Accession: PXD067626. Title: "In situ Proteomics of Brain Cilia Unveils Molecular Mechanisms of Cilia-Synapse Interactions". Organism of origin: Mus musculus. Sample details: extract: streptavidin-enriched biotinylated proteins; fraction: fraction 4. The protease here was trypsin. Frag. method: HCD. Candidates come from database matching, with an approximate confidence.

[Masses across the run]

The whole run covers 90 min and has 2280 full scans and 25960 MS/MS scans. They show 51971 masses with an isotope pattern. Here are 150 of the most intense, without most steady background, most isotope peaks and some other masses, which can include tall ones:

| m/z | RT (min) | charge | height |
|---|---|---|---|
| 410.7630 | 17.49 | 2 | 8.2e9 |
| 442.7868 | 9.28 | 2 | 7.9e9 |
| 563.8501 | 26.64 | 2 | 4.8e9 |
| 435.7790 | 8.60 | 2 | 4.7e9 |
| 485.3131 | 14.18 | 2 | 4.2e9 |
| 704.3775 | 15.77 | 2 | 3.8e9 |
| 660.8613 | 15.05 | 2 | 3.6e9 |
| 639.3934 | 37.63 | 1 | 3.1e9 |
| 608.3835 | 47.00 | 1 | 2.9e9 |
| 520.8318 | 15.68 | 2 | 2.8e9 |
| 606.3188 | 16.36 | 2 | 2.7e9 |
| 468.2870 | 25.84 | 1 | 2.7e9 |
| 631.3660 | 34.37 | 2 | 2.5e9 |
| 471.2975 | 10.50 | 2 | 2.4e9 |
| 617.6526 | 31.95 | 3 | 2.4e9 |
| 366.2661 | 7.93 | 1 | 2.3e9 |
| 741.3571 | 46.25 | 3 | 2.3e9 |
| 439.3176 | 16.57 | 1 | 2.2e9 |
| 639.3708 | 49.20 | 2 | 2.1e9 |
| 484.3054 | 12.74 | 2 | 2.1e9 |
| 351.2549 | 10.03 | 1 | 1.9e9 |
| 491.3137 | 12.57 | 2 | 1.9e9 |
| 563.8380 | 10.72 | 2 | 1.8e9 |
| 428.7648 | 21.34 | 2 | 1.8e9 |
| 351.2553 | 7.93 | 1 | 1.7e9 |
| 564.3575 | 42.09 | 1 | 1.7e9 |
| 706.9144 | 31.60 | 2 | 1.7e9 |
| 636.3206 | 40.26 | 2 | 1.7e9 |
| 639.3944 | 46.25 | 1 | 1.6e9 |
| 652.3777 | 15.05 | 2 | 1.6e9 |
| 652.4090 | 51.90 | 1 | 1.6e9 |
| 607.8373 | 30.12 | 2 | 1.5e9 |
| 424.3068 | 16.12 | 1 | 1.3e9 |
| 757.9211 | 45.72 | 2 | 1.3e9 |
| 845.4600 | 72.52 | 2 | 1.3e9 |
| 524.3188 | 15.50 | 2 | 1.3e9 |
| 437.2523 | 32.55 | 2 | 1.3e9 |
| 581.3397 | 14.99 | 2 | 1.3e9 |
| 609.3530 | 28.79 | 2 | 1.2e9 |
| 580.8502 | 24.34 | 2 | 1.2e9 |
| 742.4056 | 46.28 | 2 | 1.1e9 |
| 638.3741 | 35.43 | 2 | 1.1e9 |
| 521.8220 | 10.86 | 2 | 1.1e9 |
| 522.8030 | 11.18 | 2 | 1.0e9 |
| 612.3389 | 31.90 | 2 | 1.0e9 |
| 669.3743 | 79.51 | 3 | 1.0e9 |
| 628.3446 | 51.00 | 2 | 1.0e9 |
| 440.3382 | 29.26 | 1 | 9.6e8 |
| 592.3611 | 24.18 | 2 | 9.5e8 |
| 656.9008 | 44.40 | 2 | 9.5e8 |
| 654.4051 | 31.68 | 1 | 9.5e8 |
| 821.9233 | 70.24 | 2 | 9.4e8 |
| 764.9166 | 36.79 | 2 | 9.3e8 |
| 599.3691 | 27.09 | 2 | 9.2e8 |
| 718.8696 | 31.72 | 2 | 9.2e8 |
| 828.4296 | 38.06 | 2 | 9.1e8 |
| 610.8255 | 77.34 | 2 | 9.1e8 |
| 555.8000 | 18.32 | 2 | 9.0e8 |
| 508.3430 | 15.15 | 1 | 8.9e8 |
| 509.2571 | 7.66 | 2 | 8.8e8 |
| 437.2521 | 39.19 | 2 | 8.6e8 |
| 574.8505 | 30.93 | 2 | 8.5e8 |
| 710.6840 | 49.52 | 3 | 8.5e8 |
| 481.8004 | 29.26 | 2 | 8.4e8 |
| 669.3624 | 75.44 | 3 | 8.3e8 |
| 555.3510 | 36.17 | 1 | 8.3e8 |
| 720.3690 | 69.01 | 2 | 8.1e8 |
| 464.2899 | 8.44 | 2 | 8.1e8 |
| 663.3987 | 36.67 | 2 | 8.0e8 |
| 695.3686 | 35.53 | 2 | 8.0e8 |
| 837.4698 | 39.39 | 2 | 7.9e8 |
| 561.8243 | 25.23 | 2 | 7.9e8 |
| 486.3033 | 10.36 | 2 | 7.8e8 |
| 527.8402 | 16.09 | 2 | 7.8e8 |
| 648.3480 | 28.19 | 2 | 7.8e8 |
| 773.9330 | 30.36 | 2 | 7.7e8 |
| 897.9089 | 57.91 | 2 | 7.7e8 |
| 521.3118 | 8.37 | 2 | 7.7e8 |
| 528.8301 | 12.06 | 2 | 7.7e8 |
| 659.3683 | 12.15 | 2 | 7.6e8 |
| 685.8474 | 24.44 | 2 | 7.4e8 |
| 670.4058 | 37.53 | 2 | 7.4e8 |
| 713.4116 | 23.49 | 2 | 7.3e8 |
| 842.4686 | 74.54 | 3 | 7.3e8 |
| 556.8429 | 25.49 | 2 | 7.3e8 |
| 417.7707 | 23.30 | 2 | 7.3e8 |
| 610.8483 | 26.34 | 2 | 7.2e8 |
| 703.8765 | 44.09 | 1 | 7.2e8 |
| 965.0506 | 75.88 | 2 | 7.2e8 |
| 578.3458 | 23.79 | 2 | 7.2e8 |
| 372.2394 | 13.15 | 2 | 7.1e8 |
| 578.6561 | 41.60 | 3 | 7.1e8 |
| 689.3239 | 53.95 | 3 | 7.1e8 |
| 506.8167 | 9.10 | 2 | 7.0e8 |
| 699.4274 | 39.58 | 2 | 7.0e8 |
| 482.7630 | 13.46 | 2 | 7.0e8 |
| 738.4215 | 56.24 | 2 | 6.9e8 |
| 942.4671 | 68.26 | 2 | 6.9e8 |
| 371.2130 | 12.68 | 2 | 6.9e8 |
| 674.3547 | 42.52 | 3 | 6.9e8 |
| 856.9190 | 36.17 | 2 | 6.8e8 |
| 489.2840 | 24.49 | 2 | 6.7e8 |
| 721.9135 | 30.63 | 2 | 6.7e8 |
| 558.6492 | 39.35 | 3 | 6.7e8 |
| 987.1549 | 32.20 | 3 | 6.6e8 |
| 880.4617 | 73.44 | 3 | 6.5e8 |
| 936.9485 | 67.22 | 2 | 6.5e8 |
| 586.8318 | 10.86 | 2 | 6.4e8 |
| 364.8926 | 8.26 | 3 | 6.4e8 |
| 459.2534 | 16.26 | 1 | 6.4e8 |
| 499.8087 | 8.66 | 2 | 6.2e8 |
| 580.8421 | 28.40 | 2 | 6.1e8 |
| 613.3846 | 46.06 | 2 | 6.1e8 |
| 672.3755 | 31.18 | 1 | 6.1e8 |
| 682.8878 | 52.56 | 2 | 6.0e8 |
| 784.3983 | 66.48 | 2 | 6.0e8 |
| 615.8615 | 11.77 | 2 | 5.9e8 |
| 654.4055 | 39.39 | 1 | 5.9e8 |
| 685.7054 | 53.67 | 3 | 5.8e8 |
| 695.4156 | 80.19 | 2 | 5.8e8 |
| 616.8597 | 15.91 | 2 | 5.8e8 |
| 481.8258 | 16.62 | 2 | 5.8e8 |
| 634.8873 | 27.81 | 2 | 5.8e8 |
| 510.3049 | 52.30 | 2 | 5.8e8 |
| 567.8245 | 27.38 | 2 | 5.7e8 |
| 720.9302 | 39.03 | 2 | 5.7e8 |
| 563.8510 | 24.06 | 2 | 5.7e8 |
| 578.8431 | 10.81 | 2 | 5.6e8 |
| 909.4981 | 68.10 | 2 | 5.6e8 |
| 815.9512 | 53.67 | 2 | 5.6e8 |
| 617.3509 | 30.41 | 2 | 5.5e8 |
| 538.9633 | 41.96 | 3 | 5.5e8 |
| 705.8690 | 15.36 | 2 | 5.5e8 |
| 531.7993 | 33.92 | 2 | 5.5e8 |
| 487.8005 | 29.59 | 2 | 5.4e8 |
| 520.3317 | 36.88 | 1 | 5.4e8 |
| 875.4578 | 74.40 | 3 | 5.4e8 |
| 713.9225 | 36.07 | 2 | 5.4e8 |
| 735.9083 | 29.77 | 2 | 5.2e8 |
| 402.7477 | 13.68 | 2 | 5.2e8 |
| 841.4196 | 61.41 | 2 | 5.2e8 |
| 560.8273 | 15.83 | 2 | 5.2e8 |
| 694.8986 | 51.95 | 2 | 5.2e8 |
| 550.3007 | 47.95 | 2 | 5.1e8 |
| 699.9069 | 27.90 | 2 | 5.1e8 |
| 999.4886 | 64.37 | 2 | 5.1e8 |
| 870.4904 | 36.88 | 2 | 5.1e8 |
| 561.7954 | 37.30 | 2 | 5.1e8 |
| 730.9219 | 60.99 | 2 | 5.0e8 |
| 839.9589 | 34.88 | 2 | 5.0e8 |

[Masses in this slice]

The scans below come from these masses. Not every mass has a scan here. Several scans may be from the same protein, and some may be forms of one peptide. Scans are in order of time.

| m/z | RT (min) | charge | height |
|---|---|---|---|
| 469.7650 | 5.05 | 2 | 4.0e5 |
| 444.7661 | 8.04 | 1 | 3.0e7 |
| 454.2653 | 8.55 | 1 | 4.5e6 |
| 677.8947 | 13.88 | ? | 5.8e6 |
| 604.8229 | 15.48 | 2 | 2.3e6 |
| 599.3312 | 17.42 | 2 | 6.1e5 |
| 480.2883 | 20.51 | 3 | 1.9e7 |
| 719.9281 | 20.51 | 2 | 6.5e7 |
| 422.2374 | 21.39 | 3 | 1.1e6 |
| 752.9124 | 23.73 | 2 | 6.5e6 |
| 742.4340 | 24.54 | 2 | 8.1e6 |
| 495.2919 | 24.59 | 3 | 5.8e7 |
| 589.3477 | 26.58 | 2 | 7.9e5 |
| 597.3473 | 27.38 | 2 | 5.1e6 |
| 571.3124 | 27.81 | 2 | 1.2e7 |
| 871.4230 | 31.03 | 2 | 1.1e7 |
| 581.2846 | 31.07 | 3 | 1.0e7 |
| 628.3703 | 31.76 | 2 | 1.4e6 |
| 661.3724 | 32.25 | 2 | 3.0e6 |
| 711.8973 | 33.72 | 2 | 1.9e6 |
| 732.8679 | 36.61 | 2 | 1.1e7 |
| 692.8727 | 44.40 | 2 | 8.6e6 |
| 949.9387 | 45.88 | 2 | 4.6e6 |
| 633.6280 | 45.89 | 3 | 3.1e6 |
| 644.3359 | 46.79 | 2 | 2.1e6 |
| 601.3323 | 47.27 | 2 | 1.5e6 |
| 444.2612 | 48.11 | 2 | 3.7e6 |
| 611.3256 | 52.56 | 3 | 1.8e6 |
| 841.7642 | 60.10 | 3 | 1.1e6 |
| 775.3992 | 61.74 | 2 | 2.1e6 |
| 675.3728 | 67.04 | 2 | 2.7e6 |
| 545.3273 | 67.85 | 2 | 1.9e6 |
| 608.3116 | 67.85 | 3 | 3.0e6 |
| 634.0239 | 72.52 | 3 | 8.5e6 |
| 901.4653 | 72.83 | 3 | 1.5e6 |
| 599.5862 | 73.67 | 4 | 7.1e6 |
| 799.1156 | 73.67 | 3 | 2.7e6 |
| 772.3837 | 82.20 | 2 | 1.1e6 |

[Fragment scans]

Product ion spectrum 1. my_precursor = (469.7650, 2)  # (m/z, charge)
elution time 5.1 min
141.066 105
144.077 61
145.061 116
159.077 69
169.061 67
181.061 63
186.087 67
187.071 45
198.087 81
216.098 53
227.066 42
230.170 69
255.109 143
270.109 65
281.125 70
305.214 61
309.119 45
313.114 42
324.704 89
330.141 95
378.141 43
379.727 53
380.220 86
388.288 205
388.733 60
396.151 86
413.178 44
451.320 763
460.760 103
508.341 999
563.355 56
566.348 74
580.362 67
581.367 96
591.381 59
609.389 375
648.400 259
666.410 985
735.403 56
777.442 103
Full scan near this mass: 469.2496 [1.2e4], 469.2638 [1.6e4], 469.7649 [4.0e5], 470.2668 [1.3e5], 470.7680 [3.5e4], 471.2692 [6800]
ID: no confident match

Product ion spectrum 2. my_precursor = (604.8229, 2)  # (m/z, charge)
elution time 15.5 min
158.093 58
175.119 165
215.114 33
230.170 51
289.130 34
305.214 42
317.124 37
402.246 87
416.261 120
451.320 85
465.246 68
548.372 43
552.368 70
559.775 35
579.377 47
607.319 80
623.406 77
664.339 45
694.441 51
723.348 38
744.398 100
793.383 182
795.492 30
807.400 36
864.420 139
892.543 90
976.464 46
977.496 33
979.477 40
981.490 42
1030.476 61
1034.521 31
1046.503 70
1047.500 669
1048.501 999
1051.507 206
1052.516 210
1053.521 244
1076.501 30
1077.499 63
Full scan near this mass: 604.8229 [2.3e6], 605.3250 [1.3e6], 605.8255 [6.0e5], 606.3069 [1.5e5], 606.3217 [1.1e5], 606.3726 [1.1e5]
ID: [TMTpro]-C[Carbamidomethyl]AAGEALGR
Confidence: confident, 99%
Also possible: none
From: HEAT repeat-containing protein 5B (Heatr5b, Q8C547)
Fragment ions: 793.383 b5, 175.119 y1, 864.420 b6, 416.261 y4, 744.398 y8, 607.319 b3, 465.246 b1, 158.093 y1-NH3, 664.339 b4, 305.214 intact tag, 977.496 b7, 215.114 y2-NH3, 1034.521 b8

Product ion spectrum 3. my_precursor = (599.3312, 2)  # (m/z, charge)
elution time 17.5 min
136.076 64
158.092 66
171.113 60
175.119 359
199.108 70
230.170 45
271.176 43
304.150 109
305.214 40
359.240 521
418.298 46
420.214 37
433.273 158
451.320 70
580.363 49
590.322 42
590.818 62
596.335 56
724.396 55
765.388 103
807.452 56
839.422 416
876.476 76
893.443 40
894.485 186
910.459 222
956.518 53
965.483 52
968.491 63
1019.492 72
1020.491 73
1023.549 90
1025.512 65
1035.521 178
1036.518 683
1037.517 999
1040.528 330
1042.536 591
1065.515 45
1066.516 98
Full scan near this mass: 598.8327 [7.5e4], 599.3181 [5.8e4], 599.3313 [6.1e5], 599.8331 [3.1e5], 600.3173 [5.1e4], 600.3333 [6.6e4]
ID: [TMTpro]-QYQDAIR
Confidence: confident, 99%
Also possible: none
From: Neutral alpha-glucosidase AB (Ganab, Q8BHN3) (or a close relative)
Fragment ions: 359.240 y3, 839.422 b4, 175.119 y1, 910.459 b5, 433.273 b1, 765.388 y6, 1023.549 b6, 158.092 y1-NH3, 136.076 immonium Y, 590.818 p-NH3++, 596.335 b2, 724.396 b3, 271.176 y2-NH3, 590.322 p-H2O++, 305.214 intact tag

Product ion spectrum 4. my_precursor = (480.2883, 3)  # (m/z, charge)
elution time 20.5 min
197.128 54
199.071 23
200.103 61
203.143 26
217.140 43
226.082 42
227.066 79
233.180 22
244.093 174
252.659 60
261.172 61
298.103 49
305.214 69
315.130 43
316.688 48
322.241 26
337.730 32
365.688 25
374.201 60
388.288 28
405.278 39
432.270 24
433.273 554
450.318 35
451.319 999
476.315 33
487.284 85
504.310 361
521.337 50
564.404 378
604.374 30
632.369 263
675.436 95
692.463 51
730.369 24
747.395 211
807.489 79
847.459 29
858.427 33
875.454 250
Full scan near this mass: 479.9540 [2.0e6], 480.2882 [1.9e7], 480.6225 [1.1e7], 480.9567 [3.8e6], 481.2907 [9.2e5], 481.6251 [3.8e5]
ID: [TMTpro]-QAQDQIK[TMTpro]
Confidence: confident, 99%
Also possible: none
From: Ezrin (Ezr, P26040)
Fragment ions: 451.319 y1, 433.273 b1, 564.404 y2, 504.310 b2, 632.369 b3, 875.454 b5, 747.395 b4, 244.093 int. QD, 675.436 y3-NH3, 487.284 b2-NH3, 807.489 y4, 305.214 intact tag, 200.103 int. AQ, 692.463 y3, 315.130 int. AQD, 405.278 a1, 858.427 b5-NH3, 476.315 a2, 604.374 a3, 847.459 a5, 730.369 b4-NH3

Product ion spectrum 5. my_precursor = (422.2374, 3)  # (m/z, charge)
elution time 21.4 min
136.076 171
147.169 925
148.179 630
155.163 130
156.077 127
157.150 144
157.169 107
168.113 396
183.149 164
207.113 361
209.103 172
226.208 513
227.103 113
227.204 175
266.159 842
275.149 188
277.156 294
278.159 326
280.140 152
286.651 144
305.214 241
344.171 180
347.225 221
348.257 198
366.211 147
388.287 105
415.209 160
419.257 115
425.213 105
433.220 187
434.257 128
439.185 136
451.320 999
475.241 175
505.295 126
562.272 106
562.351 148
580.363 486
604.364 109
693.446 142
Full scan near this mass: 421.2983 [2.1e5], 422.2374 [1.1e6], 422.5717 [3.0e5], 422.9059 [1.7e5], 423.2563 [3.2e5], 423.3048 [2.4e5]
ID: [TMTpro]-ELGVHYSR
Confidence: probable, 90%
Also possible: none
From: Arf-GAP with SH3 domain, ANK repeat and PH domain-containing protein 2 (Asap2, Q7SIG6)
Fragment ions: 305.214 intact tag, 136.076 immonium Y, 434.257 b1, 604.364 b3, 562.272 y4, 425.213 y3

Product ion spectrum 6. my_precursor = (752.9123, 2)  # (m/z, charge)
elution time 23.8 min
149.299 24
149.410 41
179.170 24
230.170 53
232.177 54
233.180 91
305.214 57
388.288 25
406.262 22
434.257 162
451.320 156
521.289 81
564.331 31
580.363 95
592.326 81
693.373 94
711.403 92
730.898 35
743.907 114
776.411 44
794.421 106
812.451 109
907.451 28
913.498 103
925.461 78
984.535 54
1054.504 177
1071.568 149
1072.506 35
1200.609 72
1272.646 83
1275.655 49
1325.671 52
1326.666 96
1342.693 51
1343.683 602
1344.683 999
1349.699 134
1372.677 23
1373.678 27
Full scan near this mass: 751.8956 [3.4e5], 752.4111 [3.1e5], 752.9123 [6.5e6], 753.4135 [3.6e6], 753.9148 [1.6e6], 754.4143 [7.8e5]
ID: [TMTpro]-ESATTMEK[TMTpro]
Confidence: confident, 99%
Also possible: none
From: HEAT repeat-containing protein 5B (Heatr5b, Q8C547)
Fragment ions: 1054.504 b7, 434.257 b1, 451.320 y1, 1071.568 y7, 743.907 p-H2O++, 812.451 y4, 794.421 b5, 913.498 y5, 580.363 y2, 693.373 b4, 711.403 y3, 592.326 b3, 521.289 b2, 925.461 b6, 305.214 intact tag, 984.535 y6, 776.411 b5-H2O, 564.331 a3, 907.451 b6-H2O, 406.262 a1

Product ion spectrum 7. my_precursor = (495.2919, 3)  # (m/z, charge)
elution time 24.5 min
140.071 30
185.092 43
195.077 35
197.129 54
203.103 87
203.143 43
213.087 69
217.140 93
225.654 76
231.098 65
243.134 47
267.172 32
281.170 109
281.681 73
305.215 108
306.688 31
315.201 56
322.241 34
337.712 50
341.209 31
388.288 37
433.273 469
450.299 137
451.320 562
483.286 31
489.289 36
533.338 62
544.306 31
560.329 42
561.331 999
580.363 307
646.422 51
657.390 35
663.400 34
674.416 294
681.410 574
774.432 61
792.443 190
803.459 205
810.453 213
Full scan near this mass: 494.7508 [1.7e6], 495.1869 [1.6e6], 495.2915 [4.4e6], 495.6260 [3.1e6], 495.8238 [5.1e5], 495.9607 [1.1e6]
ID: [TMTpro]-QQLETEK[TMTpro]
Confidence: confident, 99%
Also possible: none
From: Ezrin (Ezr, P26040)
Fragment ions: 561.331 b2, 681.410 y3, 451.320 y1, 433.273 b1, 580.363 y2, 674.416 b3, 810.453 y4, 803.459 b4, 792.443 y4-H2O, 305.215 intact tag, 203.103 int. ET-CO, 281.681 y2-H2O++, 213.087 int. ET-H2O, 231.098 int. ET, 533.338 a2, 646.422 a3, 243.134 int. LE, 489.289 p-H2O+++, 657.390 b3-NH3, 663.400 y3-H2O, 544.306 b2-NH3, 341.209 y3++

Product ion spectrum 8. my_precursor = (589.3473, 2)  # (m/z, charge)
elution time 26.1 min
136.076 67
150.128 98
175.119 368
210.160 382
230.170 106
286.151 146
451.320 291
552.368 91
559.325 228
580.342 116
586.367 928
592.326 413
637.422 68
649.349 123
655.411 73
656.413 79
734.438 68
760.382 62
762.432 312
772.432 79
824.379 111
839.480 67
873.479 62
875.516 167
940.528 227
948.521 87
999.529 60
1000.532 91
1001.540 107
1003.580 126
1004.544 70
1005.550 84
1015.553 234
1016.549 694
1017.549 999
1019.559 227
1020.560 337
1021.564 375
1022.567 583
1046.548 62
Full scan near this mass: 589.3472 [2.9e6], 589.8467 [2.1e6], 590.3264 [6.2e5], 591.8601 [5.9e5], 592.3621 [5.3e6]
ID: [TMTpro]-TADGLIQR
Confidence: confident, 99%
Also possible: none
From: Neutral alpha-glucosidase AB (Ganab, Q8BHN3)
Fragment ions: 586.367 y5, 592.326 b3, 175.119 y1, 762.432 b5, 875.516 b6, 286.151 y2-NH3, 1003.580 b7, 649.349 b4, 580.342 p-H2O++, 772.432 y7, 734.438 a5

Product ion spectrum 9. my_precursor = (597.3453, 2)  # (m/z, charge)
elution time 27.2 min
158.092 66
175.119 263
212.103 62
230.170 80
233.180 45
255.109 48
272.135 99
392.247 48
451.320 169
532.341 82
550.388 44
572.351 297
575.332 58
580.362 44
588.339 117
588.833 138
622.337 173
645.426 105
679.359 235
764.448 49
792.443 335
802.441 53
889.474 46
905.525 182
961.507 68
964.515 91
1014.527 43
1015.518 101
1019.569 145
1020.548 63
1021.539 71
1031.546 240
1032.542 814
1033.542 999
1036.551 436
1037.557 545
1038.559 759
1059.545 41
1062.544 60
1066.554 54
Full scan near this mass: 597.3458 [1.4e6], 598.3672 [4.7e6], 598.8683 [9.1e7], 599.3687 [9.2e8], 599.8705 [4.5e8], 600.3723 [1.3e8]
ID: [TMTpro]-STEGLLNR
Confidence: confident, 99%
Also possible: none
From: Inactive dipeptidyl peptidase 10 (Dpp10, Q6NXK7)
Fragment ions: 792.443 b5, 572.351 y5, 175.119 y1, 679.359 b4, 905.525 b6, 622.337 b3, 1019.569 b7, 588.833 p-NH3++, 588.339 p-H2O++, 272.135 y2-NH3, 158.092 y1-NH3, 802.441 y7, 764.448 a5, 392.247 b1

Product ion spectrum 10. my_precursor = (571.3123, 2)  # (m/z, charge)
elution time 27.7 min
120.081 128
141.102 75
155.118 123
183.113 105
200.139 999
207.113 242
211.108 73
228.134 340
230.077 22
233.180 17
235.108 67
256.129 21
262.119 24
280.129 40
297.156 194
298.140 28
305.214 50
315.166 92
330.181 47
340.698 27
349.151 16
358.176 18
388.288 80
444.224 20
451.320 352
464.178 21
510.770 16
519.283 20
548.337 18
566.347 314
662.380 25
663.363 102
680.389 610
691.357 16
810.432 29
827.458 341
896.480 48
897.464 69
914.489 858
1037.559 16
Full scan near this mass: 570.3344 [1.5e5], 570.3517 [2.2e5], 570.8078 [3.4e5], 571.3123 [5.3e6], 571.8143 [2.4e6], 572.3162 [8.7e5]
ID: NISFNDK[TMTpro]
Confidence: confident, 99%
Also possible: none
From: Ezrin (Ezr, P26040) (or a close relative)
Fragment ions: 200.139 a2, 914.489 y5, 680.389 y3, 451.320 y1, 827.458 y4, 228.134 b2, 566.347 y2, 207.113 int. SF-CO, 297.156 b3-H2O, 120.081 immonium F, 663.363 y3-NH3, 315.166 b3, 211.108 b2-NH3, 897.464 y5-NH3, 235.108 int. SF, 305.214 intact tag, 896.480 y5-H2O, 810.432 y4-NH3, 298.140 b3-NH3, 662.380 y3-H2O, 262.119 int. FN, 230.077 int. ND, 464.178 int. SFND, 444.224 b4-H2O, 548.337 y2-H2O, 349.151 int. SFN

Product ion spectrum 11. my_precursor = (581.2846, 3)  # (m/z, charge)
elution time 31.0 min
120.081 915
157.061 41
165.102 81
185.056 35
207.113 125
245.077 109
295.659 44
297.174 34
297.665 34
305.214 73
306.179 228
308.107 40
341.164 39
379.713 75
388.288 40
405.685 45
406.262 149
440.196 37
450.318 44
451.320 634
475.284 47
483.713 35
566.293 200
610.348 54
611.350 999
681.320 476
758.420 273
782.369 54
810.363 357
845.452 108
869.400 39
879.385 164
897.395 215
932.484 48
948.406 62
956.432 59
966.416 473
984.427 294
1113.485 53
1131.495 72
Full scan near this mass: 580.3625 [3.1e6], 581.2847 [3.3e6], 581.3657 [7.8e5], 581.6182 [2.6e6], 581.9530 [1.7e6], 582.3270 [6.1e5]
ID: [TMTpro]-TC[Carbamidomethyl]DESSFC[Carbamidomethyl]K[TMTpro]
Confidence: confident, 99%
Also possible: none
From: Neutral alpha-glucosidase AB (Ganab, Q8BHN3)
Fragment ions: 611.350 y2, 120.081 immonium F, 451.320 y1, 681.320 b3, 966.416 b6-H2O, 810.363 b4, 984.427 b6, 758.420 y3, 306.179 y2++, 897.395 b5, 566.293 b2, 879.385 b5-H2O, 406.262 b1, 245.077 int. DE, 845.452 y4, 379.713 y3++, 305.214 intact tag, 1131.495 b7, 956.432 a6, 782.369 a4, 1113.485 b7-H2O, 932.484 y5, 308.107 int. FC[Carbamidomethyl], 869.400 a5, 297.665 y2-NH3++

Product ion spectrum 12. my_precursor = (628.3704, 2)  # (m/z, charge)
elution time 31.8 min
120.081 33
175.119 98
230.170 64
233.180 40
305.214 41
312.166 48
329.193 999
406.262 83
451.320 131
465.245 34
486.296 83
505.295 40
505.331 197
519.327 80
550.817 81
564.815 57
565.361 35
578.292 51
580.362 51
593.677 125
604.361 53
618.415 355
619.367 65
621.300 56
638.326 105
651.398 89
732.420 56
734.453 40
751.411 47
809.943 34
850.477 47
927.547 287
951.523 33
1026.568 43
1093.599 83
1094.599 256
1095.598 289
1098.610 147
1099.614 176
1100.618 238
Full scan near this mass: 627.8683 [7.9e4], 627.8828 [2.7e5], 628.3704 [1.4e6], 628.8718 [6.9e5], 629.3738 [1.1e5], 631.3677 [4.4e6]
ID: [TMTpro]-TVLPPDGPR
Confidence: confident, 99%
Also possible: none
From: Serotransferrin (Tf, Q921I1)
Fragment ions: 329.193 y3, 618.415 b3, 927.547 b6, 505.331 b2, 638.326 y6, 175.119 y1, 406.262 b1, 619.367 p-H2O++, 621.300 y6-NH3, 312.166 y3-NH3, 850.477 y8, 751.411 y7, 305.214 intact tag

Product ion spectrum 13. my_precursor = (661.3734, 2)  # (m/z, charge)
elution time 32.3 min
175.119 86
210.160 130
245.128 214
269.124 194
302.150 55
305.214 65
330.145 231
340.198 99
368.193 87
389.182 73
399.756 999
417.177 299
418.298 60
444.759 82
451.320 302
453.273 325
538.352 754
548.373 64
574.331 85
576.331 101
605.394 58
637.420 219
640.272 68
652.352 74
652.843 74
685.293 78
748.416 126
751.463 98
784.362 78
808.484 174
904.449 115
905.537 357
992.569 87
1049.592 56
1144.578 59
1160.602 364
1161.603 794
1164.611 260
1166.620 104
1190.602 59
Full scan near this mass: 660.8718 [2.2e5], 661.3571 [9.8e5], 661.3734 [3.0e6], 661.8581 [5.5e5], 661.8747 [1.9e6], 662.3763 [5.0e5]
ID: [TMTpro]-LSNELSQAR
Confidence: possible, 45%
Also possible: none
From: Ezrin (Ezr, P26040), if the peptide is right
Fragment ions: 748.416 b4, 904.449 y8, 175.119 y1, 574.331 y5, 305.214 intact tag, 418.298 b1

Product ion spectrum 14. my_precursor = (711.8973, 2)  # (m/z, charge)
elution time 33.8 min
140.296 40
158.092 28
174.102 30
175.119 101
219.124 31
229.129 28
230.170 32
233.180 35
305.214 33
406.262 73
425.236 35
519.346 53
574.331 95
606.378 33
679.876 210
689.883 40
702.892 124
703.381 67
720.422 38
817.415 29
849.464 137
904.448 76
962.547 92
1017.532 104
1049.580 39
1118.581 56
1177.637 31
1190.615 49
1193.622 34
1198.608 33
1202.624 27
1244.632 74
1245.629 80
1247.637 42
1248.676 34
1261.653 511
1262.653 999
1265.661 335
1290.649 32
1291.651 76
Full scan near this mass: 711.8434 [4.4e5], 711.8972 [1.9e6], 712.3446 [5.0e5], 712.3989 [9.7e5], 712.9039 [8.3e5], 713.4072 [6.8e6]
ID: [TMTpro]-TLSNELSQAR
Confidence: confident, 99%
Also possible: none
From: Ezrin (Ezr, P26040)
Fragment ions: 849.464 b5, 702.892 p-H2O++, 1017.532 y9, 175.119 y1, 574.331 y5, 962.547 b6, 904.448 y8, 406.262 b1, 519.346 b2, 1049.580 b7, 720.422 b4, 1248.676 b9, 305.214 intact tag, 606.378 b3, 1177.637 b8, 817.415 y7, 229.129 y2-NH3, 158.092 y1-NH3

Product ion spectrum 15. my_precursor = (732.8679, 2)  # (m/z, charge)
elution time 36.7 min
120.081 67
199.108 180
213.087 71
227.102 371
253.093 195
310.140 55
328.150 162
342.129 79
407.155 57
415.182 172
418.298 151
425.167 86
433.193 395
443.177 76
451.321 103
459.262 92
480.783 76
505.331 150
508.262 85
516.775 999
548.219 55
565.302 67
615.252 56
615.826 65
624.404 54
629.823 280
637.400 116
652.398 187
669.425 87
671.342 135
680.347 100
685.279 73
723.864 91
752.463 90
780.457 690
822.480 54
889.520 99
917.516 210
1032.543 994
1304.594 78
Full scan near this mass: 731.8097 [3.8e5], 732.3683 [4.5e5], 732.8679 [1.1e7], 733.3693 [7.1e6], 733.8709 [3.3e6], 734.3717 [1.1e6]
ID: [TMTpro]-LSFQHDPETS
Confidence: confident, 99%
Also possible: none
From: Neutral alpha-glucosidase AB (Ganab, Q8BHN3)
Fragment ions: 516.775 b6++, 1032.543 b6, 780.457 b4, 433.193 y4, 227.102 int. PE, 629.823 b8++, 917.516 b5, 253.093 int. HD, 652.398 b3, 199.108 int. PE-CO, 415.182 y4-H2O, 328.150 int. PET, 418.298 b1, 505.331 b2, 671.342 b9-H2O++, 680.347 b9++, 889.520 a5, 459.262 b5++, 723.864 p-H2O++, 752.463 a4, 508.262 b6-NH3++, 342.129 int. DPE, 443.177 int. DPET, 685.279 y6, 213.087 int. DP, 120.081 immonium F, 565.302 b7++, 548.219 y5, 310.140 int. PET-H2O, 624.404 a3

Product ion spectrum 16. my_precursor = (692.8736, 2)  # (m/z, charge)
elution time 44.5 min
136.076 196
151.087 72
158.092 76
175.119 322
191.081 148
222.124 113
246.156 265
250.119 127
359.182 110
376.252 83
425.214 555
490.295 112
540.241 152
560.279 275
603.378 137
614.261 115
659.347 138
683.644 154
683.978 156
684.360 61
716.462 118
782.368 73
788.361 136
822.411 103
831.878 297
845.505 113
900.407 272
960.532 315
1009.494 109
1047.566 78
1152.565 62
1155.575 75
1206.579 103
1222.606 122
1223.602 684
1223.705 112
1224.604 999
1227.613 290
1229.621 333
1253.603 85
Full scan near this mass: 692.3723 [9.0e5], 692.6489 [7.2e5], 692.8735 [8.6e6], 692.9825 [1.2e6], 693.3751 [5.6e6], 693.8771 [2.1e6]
ID: [TMTpro]-ANILEDSYR
Confidence: confident, 99%
Also possible: none
From: E3 ubiquitin-protein ligase NEDD4 (Nedd4, P46935)
Fragment ions: 425.214 y3, 175.119 y1, 960.532 b6, 136.076 immonium Y, 540.241 y4, 603.378 b3, 716.462 b4, 845.505 b5, 490.295 b2, 1009.494 y8, 376.252 b1, 1047.566 b7, 158.092 y1-NH3, 782.368 y6, 684.360 p-NH3++

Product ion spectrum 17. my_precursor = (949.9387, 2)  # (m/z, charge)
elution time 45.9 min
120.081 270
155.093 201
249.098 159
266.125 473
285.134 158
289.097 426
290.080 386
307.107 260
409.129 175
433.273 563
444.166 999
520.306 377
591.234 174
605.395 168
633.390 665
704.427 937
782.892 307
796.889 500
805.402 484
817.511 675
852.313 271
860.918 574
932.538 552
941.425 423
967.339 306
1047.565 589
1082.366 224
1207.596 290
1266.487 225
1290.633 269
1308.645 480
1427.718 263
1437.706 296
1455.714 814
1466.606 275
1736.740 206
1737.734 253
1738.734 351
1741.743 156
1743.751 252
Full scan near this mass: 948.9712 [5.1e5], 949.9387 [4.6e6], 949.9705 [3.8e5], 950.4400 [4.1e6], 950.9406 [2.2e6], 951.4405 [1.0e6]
ID: [TMTpro]-QSIAIDDC[Carbamidomethyl]TFHQC[Carbamidomethyl]
Confidence: confident, 99%
Also possible: none
From: AP-2 complex subunit mu (Ap2m1, P84091)
Fragment ions: 444.166 y3, 704.427 b4, 1455.714 b10, 817.511 b5, 633.390 b3, 1047.565 b7, 860.918 b12++, 433.273 b1, 932.538 b6, 796.889 b11++, 1308.645 b9, 266.125 int. HQ, 289.097 y2-H2O, 941.425 p-NH3++, 290.080 y2-NH3, 520.306 b2, 967.339 y7, 1437.706 b10-H2O, 1207.596 b8, 1466.606 y12, 852.313 y6, 120.081 immonium F, 1290.633 b9-H2O, 1427.718 a10, 307.107 y2, 1266.487 y10, 1082.366 y8, 591.234 y4, 605.395 a3, 285.134 int. FH

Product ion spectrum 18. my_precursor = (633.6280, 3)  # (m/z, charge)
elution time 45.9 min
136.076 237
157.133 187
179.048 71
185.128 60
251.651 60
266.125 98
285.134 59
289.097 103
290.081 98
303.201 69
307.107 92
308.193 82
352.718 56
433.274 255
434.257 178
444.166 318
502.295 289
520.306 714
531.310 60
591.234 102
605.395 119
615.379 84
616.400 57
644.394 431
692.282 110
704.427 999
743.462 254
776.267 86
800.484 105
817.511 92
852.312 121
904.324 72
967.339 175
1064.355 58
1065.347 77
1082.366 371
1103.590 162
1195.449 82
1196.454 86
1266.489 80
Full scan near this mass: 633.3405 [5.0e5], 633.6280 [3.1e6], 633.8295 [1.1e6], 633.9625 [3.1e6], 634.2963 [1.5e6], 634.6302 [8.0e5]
The same neutral mass as scan 17, at another charge and at about the same time. Shared peaks include scan 17's b5, y2, y3, y4, y6, y7, y8 and y10.
ID: [TMTpro]-QSIAIDDC[Carbamidomethyl]TFHQC[Carbamidomethyl]
Confidence: confident, 99%
Also possible: none
From: AP-2 complex subunit mu (Ap2m1, P84091)
Fragment ions: 704.427 b4, 520.306 b2, 1082.366 y8, 444.166 y3, 502.295 b2-H2O, 433.274 b1, 157.133 int. IA-CO, 967.339 y7, 852.312 y6, 605.395 a3, 692.282 y5, 800.484 b5-NH3, 289.097 y2-H2O, 591.234 y4, 290.081 y2-NH3, 266.125 int. HQ, 307.107 y2, 817.511 b5, 1196.454 y9 isotope, 615.379 b3-H2O, 1195.449 y9, 1266.489 y10, 1065.347 y8-NH3, 179.048 y1, 185.128 int. IA, 285.134 int. FH, 1064.355 y8-H2O

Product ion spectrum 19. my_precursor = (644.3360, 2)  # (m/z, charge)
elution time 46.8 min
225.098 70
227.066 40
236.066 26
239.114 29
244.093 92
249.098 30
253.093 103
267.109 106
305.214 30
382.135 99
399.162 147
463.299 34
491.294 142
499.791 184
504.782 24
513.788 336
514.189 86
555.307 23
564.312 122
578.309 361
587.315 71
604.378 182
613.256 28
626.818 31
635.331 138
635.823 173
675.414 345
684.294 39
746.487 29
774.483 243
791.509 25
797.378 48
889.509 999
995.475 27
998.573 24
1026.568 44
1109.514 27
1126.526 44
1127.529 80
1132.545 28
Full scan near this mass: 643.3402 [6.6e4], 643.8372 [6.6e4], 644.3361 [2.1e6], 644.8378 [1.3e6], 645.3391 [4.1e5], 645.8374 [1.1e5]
ID: [TMTpro]-WLAVDHEN
Confidence: confident, 99%
Also possible: none
From: Ornithine aminotransferase, mitochondrial (Oat, P29758)
Fragment ions: 889.509 b5, 578.309 b7++, 675.414 b3, 513.788 b6++, 774.483 b4, 604.378 b2, 635.823 p-NH3++, 399.162 y3, 491.294 b1, 635.331 p-H2O++, 267.109 int. HE, 253.093 int. DH, 382.135 y3-NH3, 244.093 y2-H2O, 514.189 y4, 225.098 int. DH-CO, 797.378 y7, 1026.568 b6, 684.294 y6, 463.299 a1, 249.098 int. HE-H2O, 305.214 intact tag, 746.487 a4, 239.114 int. HE-CO, 613.256 y5, 504.782 b6-H2O++, 998.573 a6

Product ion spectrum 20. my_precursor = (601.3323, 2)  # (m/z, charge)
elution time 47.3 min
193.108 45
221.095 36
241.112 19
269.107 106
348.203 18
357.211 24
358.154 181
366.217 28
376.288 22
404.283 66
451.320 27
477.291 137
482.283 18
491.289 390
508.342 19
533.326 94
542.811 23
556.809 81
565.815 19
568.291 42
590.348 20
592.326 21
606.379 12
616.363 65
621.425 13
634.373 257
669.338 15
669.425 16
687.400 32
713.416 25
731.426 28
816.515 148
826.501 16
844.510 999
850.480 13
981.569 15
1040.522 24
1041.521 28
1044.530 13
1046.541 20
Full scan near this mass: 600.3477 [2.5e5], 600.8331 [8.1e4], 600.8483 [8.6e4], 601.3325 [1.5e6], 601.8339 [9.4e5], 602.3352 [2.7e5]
ID: [TMTpro]-VETPLHMA
Confidence: confident, 99%
Also possible: none
From: Ankyrin-1 (Ank1, Q02357)
Fragment ions: 844.510 b5, 491.289 b6++, 634.373 b3, 358.154 y3, 816.515 a5, 269.107 int. HM, 533.326 b2, 556.809 b7++, 404.283 b1, 616.363 b3-H2O, 568.291 y5, 221.095 y2, 731.426 b4, 713.416 b4-H2O, 376.288 a1, 592.326 p-H2O++, 241.112 int. HM-CO, 482.283 b6-H2O++, 348.203 int. PLH, 826.501 b5-H2O, 981.569 b6, 669.338 y6, 606.379 a3

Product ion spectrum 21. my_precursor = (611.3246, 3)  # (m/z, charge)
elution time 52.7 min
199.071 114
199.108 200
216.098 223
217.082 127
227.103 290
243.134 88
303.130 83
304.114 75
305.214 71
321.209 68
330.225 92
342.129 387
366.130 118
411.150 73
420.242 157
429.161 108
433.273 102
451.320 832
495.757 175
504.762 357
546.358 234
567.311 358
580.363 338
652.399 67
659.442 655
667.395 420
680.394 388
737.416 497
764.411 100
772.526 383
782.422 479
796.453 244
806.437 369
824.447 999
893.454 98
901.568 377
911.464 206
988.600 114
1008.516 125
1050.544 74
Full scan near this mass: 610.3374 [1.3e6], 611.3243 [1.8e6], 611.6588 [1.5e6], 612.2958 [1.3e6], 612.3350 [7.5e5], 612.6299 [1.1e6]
ID: [TMTpro]-DFLGSPEDSEK[TMTpro]
Confidence: confident, 99%
Also possible: none
From: Lethal(2) giant larvae protein homolog 1 (Llgl1, A0A0R4J0S4)
Fragment ions: 824.447 b5, 451.320 y1, 737.416 b4, 782.422 y4, 667.395 y3, 680.394 b3, 342.129 int. PED, 806.437 b5-H2O, 567.311 b2, 504.762 y6++, 580.363 y2, 227.103 int. PE, 796.453 a5, 911.464 y5, 199.108 int. PE-CO, 495.757 y6-H2O++, 420.242 b1, 217.082 int. SE, 1008.516 y6, 199.071 int. SE-H2O, 429.161 int. SPED, 764.411 y4-H2O, 893.454 y5-H2O, 1050.544 b7, 305.214 intact tag, 652.399 a3

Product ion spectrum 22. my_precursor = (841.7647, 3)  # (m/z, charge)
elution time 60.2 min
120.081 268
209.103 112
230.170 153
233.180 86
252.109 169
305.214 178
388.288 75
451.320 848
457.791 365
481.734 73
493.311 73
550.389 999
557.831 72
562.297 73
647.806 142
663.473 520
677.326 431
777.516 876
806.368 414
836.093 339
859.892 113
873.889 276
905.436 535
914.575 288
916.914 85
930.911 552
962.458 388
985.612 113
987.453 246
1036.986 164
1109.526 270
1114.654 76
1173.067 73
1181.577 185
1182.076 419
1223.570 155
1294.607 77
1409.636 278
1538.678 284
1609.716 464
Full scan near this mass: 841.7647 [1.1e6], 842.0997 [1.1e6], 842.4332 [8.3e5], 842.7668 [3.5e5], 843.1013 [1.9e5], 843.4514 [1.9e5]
ID: [TMTpro]-PC[Carbamidomethyl]DEVGFNADEAHNIVK[TMTpro]
Confidence: confident, 99%
Also possible: none
From: Dynein light chain Tctex-type 3 (Dynlt3, P56387)
Fragment ions: 550.389 y2, 777.516 y4, 451.320 y1, 930.911 b14++, 905.436 b5, 663.473 y3, 1609.716 b12, 677.326 b3, 806.368 b4, 962.458 b6, 457.791 y5++, 836.093 p-NH3+++, 914.575 y5, 1538.678 b11, 1409.636 b10, 873.889 b13++, 1109.526 b7, 120.081 immonium F, 987.453 b15++, 305.214 intact tag, 252.109 int. HN, 1036.986 b16++, 1223.570 b8, 985.612 y6, 209.103 int. AH, 1294.607 b9, 1114.654 y7, 493.311 y6++, 562.297 b2, 557.831 y7++

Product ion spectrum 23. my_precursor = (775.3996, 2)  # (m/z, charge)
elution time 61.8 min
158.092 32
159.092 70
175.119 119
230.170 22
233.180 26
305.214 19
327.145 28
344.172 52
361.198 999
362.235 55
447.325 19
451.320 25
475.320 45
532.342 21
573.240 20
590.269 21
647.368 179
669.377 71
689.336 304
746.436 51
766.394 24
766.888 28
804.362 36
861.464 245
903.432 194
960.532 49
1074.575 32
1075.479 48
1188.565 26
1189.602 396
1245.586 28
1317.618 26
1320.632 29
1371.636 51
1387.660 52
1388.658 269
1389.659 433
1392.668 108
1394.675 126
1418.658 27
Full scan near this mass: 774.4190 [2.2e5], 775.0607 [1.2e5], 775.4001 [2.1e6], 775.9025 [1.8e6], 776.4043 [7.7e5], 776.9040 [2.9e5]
ID: [TMTpro]-GLGDVDVNDWR
Confidence: confident, 99%
Also possible: none
From: E3 ubiquitin-protein ligase NEDD4 (Nedd4, P46935) (or a close relative)
Fragment ions: 361.198 y2, 1189.602 b9, 689.336 y5, 861.464 b6, 903.432 y7, 647.368 b4, 175.119 y1, 159.092 immonium W, 362.235 b1, 344.172 y2-NH3, 746.436 b5, 960.532 b7, 1075.479 y9, 475.320 b2, 804.362 y6, 1074.575 b8, 158.092 y1-NH3, 766.888 p-NH3++, 1188.565 y10, 766.394 p-H2O++, 532.342 b3, 590.269 y4, 573.240 y4-NH3, 447.325 a2, 305.214 intact tag

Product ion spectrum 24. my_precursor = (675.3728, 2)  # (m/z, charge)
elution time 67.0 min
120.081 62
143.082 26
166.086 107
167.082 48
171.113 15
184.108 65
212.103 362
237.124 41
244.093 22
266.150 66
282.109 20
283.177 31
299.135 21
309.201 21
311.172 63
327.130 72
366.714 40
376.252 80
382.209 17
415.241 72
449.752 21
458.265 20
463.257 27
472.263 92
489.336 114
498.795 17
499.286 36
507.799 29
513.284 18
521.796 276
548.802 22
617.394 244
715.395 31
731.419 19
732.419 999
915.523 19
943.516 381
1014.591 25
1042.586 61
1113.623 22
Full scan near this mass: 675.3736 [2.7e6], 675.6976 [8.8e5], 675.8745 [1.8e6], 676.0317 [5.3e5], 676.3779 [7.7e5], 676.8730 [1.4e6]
ID: [TMTpro]-ALQDPNVAAF
Confidence: confident, 99%
Also possible: none
From: Ornithine aminotransferase, mitochondrial (Oat, P29758)
Fragment ions: 732.419 b4, 943.516 b6, 212.103 int. PN, 617.394 b3, 489.336 b2, 166.086 y1, 376.252 b1, 327.130 int. DPN, 184.108 int. PN-CO, 311.172 int. PNV, 120.081 immonium F, 1042.586 b7, 237.124 y2, 715.395 b4-NH3, 143.082 int. AA, 1014.591 a7, 1113.623 b8, 244.093 int. QD, 915.523 a6, 382.209 int. PNVA, 171.113 int. VA

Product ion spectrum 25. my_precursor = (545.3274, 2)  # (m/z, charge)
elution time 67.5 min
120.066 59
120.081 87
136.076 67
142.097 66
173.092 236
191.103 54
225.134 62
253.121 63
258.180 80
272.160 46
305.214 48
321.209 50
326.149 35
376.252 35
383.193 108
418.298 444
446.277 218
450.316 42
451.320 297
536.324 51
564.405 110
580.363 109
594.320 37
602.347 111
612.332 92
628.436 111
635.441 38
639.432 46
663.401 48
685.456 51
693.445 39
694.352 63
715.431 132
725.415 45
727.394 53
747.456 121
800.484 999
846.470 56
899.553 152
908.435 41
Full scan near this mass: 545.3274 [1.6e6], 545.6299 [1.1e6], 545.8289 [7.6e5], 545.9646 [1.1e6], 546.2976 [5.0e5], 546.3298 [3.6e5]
ID: [TMTpro]-LPIGDVAT
Confidence: confident, 99%
Also possible: none
From: T-complex protein 1 subunit eta (Cct7, P80313)
Fragment ions: 800.484 b5, 418.298 b1, 173.092 y2-H2O, 899.553 b6, 628.436 b3, 383.193 int. PIGD, 120.066 y1, 191.103 y2, 536.324 p-H2O++, 685.456 b4, 305.214 intact tag, 272.160 y3-H2O

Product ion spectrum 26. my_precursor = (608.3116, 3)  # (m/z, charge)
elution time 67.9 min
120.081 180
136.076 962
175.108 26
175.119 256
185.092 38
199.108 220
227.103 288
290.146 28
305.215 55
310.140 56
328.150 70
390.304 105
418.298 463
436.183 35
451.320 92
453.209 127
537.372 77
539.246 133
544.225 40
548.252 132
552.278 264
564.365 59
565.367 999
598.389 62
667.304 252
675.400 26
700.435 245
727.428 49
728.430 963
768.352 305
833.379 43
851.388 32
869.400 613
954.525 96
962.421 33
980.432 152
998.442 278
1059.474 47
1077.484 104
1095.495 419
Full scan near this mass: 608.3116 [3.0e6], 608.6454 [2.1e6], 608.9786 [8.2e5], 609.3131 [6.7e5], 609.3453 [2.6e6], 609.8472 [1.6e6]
ID: [TMTpro]-IFYPETTDVYDR
Confidence: confident, 99%
Also possible: none
From: Ras GTPase-activating-like protein IQGAP2 (Iqgap2, Q3UQ44)
Fragment ions: 565.367 b2, 728.430 b3, 136.076 immonium Y, 869.400 y7, 418.298 b1, 1095.495 y9, 768.352 y6, 227.103 int. PE, 998.442 y8, 552.278 y4, 175.119 y1, 667.304 y5, 700.435 a3, 199.108 int. PE-CO, 120.081 immonium F, 980.432 y8-H2O, 539.246 y9-H2O++, 548.252 y9++, 453.209 y3, 390.304 a1, 1077.484 y9-H2O, 954.525 b5, 537.372 a2, 328.150 int. PET, 310.140 int. PET-H2O, 305.215 intact tag, 544.225 int. PETTD, 436.183 y3-NH3, 851.388 y7-H2O, 290.146 y2

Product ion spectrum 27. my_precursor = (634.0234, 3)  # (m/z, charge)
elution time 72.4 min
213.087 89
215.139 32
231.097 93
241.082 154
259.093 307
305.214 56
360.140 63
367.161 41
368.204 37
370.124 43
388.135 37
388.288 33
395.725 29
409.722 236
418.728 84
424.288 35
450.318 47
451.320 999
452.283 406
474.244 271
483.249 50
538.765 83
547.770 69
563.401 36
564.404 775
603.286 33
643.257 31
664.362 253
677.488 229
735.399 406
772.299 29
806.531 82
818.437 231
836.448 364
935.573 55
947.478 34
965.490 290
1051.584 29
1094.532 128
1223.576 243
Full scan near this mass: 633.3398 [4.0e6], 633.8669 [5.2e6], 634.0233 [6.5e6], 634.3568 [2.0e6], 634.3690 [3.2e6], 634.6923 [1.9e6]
ID: [TMTpro]-FPDATEEELLK[TMTpro]
Confidence: confident, 99%
Also possible: none
From: Ras GTPase-activating-like protein IQGAP2 (Iqgap2, Q3UQ44)
Fragment ions: 451.320 y1, 564.404 y2, 735.399 b4, 452.283 b1, 836.448 b5, 259.093 int. EE, 965.490 b6, 664.362 b3, 1223.576 b8, 818.437 b5-H2O, 677.488 y3, 241.082 int. EE-H2O, 1094.532 b7, 231.097 int. TE, 213.087 int. PD, 806.531 y4, 360.140 int. TEE, 305.214 intact tag, 935.573 y5, 370.124 int. EEE-H2O, 388.135 int. EEE, 424.288 a1, 947.478 b6-H2O, 643.257 int. PDATEE

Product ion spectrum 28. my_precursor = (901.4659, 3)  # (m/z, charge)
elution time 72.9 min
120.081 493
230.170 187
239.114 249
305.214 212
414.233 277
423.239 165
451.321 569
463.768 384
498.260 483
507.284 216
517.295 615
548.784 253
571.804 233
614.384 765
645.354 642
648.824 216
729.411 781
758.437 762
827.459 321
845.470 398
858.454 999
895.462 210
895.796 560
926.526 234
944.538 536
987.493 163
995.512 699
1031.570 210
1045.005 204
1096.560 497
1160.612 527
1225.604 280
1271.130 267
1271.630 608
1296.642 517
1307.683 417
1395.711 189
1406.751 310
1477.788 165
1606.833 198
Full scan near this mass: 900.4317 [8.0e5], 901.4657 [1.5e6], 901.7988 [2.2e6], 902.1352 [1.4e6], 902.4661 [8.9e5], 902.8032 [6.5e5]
ID: [TMTpro]-PDQISVSEFVAETHEDYK[TMTpro]
Confidence: confident, 99%
Also possible: none
From: Arf-GAP with SH3 domain, ANK repeat and PH domain-containing protein 2 (Asap2, Q7SIG6)
Fragment ions: 858.454 y4, 729.411 y3, 614.384 y2, 758.437 b4, 995.512 y5, 645.354 b3, 517.295 b2, 451.321 y1, 895.796 p-NH3+++, 944.538 b6, 1160.612 b8, 1296.642 y8, 1096.560 y6, 120.081 immonium F, 498.260 y5++, 1307.683 b9, 845.470 b5, 827.459 b5-H2O, 1406.751 b10, 1225.604 y7, 548.784 y6++, 239.114 int. TH, 926.526 b6-H2O, 648.824 y8++, 305.214 intact tag, 1031.570 b7, 895.462 p-H2O+++, 1045.005 b16++, 1606.833 b12, 1395.711 y9, 1477.788 b11, 987.493 b15++

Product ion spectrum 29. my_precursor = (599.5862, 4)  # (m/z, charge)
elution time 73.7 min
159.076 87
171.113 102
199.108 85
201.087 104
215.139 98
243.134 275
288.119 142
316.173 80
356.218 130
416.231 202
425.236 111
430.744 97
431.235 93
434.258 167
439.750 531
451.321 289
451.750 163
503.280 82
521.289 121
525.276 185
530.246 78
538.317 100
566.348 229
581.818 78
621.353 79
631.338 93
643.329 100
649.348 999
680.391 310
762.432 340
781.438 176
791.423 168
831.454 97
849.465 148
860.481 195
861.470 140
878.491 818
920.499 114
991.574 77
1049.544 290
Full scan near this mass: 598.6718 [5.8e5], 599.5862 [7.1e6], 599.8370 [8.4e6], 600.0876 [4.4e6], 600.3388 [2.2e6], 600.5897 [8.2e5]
ID: [TMTpro]-ESQISAEIELLPTNDK[TMTpro]
Confidence: confident, 99%
Also possible: none
From: AP-2 complex subunit mu (Ap2m1, P84091)
Fragment ions: 649.348 b3, 878.491 y5, 439.750 y5++, 762.432 b4, 680.391 y3, 1049.544 b7, 451.321 y1, 243.134 int. EI, 566.348 y2, 860.481 y5-H2O, 781.438 y4, 434.258 b1, 849.465 b5, 288.119 int. SAE, 861.470 y5-NH3, 356.218 int. IEL, 521.289 b2, 920.499 b6, 201.087 int. AE, 171.113 int. PT-CO, 215.139 int. EI-CO, 831.454 b5-H2O, 430.744 y5-H2O++, 431.235 y5-NH3++, 631.338 b3-H2O, 159.076 int. SA, 199.108 int. PT, 503.280 b2-H2O, 621.353 a3, 991.574 y6

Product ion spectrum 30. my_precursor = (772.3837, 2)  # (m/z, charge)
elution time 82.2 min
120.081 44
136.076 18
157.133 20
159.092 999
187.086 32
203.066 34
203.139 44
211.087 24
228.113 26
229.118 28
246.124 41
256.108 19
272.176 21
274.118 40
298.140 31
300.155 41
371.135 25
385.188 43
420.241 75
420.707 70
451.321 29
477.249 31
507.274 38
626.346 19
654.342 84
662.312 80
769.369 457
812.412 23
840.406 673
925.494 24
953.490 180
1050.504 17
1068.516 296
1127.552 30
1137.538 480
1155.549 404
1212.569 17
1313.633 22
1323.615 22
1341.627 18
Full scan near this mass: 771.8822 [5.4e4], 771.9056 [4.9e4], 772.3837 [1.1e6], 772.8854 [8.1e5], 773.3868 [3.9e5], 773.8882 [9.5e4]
ID: [TMTpro]-DSFDALDSWLA
Confidence: confident, 99%
Also possible: none
From: DnaJ homolog subfamily C member 27 (Dnajc27, Q8CFP6)
Fragment ions: 159.092 immonium W, 840.406 b5, 1137.538 b8-H2O, 769.369 b4, 1155.549 b8, 1068.516 b7, 953.490 b6, 654.342 b3, 420.241 b1, 203.139 y2, 120.081 immonium F, 300.155 int. DAL, 246.124 int. SW-CO, 274.118 int. SW, 507.274 b2, 203.066 int. DS, 1127.552 a8, 229.118 int. LD, 925.494 a6, 812.412 a5, 1313.633 a9, 1323.615 b9-H2O, 626.346 a3, 256.108 int. SW-H2O, 1341.627 b9, 1050.504 b7-H2O

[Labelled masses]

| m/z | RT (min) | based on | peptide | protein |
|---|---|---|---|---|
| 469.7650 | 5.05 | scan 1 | no label | - |
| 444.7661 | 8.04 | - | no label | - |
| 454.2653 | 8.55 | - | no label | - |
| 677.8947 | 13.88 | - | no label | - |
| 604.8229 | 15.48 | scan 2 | [TMTpro]-C[Carbamidomethyl]AAGEALGR | Heatr5b |
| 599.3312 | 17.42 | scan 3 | [TMTpro]-QYQDAIR | Ganab (or a close relative) |
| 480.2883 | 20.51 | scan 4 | [TMTpro]-QAQDQIK[TMTpro] | Ezr |
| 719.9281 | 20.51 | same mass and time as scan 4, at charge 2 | [TMTpro]-QAQDQIK[TMTpro] | Ezr |
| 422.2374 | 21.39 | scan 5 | [TMTpro]-ELGVHYSR | Asap2 |
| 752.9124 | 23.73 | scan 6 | [TMTpro]-ESATTMEK[TMTpro] | Heatr5b |
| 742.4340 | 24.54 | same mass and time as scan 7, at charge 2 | [TMTpro]-QQLETEK[TMTpro] | Ezr |
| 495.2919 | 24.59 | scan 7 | [TMTpro]-QQLETEK[TMTpro] | Ezr |
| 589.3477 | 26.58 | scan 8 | [TMTpro]-TADGLIQR | Ganab |
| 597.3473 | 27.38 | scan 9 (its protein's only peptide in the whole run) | [TMTpro]-STEGLLNR | Dpp10 (rests on one peptide) |
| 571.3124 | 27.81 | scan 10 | NISFNDK[TMTpro] | Ezr (or a close relative) |
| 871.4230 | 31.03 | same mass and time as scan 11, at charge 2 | [TMTpro]-TC[Carbamidomethyl]DESSFC[Carbamidomethyl]K[TMTpro] | Ganab |
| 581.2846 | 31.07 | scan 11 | [TMTpro]-TC[Carbamidomethyl]DESSFC[Carbamidomethyl]K[TMTpro] | Ganab |
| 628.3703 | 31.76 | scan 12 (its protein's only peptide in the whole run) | [TMTpro]-TVLPPDGPR | Tf (rests on one peptide) |
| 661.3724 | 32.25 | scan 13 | [TMTpro]-LSNELSQAR (only a guess) | Ezr, if the peptide is right |
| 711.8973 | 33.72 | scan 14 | [TMTpro]-TLSNELSQAR | Ezr |
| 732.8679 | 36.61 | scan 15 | [TMTpro]-LSFQHDPETS | Ganab |
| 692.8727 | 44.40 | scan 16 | [TMTpro]-ANILEDSYR | Nedd4 |
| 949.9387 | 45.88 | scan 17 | [TMTpro]-QSIAIDDC[Carbamidomethyl]TFHQC[Carbamidomethyl] | Ap2m1 |
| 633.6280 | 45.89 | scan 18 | [TMTpro]-QSIAIDDC[Carbamidomethyl]TFHQC[Carbamidomethyl] | Ap2m1 |
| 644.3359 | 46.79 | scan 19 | [TMTpro]-WLAVDHEN | Oat |
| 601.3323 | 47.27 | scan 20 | [TMTpro]-VETPLHMA | Ank1 |
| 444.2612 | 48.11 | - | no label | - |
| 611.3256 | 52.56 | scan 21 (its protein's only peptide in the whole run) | [TMTpro]-DFLGSPEDSEK[TMTpro] | Llgl1 (rests on one peptide) |
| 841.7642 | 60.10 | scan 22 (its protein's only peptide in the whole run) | [TMTpro]-PC[Carbamidomethyl]DEVGFNADEAHNIVK[TMTpro] | Dynlt3 (rests on one peptide) |
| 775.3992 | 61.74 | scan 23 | [TMTpro]-GLGDVDVNDWR | Nedd4 (or a close relative) |
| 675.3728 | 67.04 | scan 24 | [TMTpro]-ALQDPNVAAF | Oat |
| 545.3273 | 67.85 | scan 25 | [TMTpro]-LPIGDVAT | Cct7 |
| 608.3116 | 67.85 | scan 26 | [TMTpro]-IFYPETTDVYDR | Iqgap2 |
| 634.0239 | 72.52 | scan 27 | [TMTpro]-FPDATEEELLK[TMTpro] | Iqgap2 |
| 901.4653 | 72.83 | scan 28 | [TMTpro]-PDQISVSEFVAETHEDYK[TMTpro] | Asap2 |
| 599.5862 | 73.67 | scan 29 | [TMTpro]-ESQISAEIELLPTNDK[TMTpro] | Ap2m1 |
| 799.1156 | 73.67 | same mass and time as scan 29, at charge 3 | [TMTpro]-ESQISAEIELLPTNDK[TMTpro] | Ap2m1 |
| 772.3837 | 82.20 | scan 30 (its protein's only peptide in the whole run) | [TMTpro]-DSFDALDSWLA | Dnajc27 (rests on one peptide) |

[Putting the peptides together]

- Scans 2 and 6: 2 peptides of HEAT repeat-containing protein 5B (Heatr5b, Q8C547). These scans cover residues 870-878 and 1412-1419 of its 2070 residues.
- Scans 3, 8, 11 and 15: 4 peptides of Neutral alpha-glucosidase AB (Ganab, Q8BHN3). These scans cover residues 40-48, 583-590, 692-698 and 915-924 of its 944 residues. 1 of the peptides could also come from a close relative.
- Scans 4, 7, 10 and 14: 4 peptides of Ezrin (Ezr, P26040). These scans cover residues 247-253, 321-327, 406-412 and 533-542 of its 586 residues. 1 of the peptides could also come from a close relative. Scan 13 may belong here too.
- Scans 5 and 28: 2 peptides of Arf-GAP with SH3 domain, ANK repeat and PH domain-containing protein 2 (Asap2, Q7SIG6). These scans cover residues 2-19 and 468-475 of its 958 residues.
- Scans 16 and 23: 2 peptides of E3 ubiquitin-protein ligase NEDD4 (Nedd4, P46935). These scans cover residues 537-545 and 766-776 of its 887 residues. 1 of the peptides could also come from a close relative.
- Scans 17, 18 and 29: 2 peptides of AP-2 complex subunit mu (Ap2m1, P84091). These scans cover residues 239-251 and 363-378 of its 435 residues.
- Scans 19 and 24: 2 peptides of Ornithine aminotransferase, mitochondrial (Oat, P29758). These scans cover residues 218-227 and 275-282 of its 439 residues.
- Scans 26 and 27: 2 peptides of Ras GTPase-activating-like protein IQGAP2 (Iqgap2, Q3UQ44). These scans cover residues 128-139 and 1088-1098 of its 1575 residues.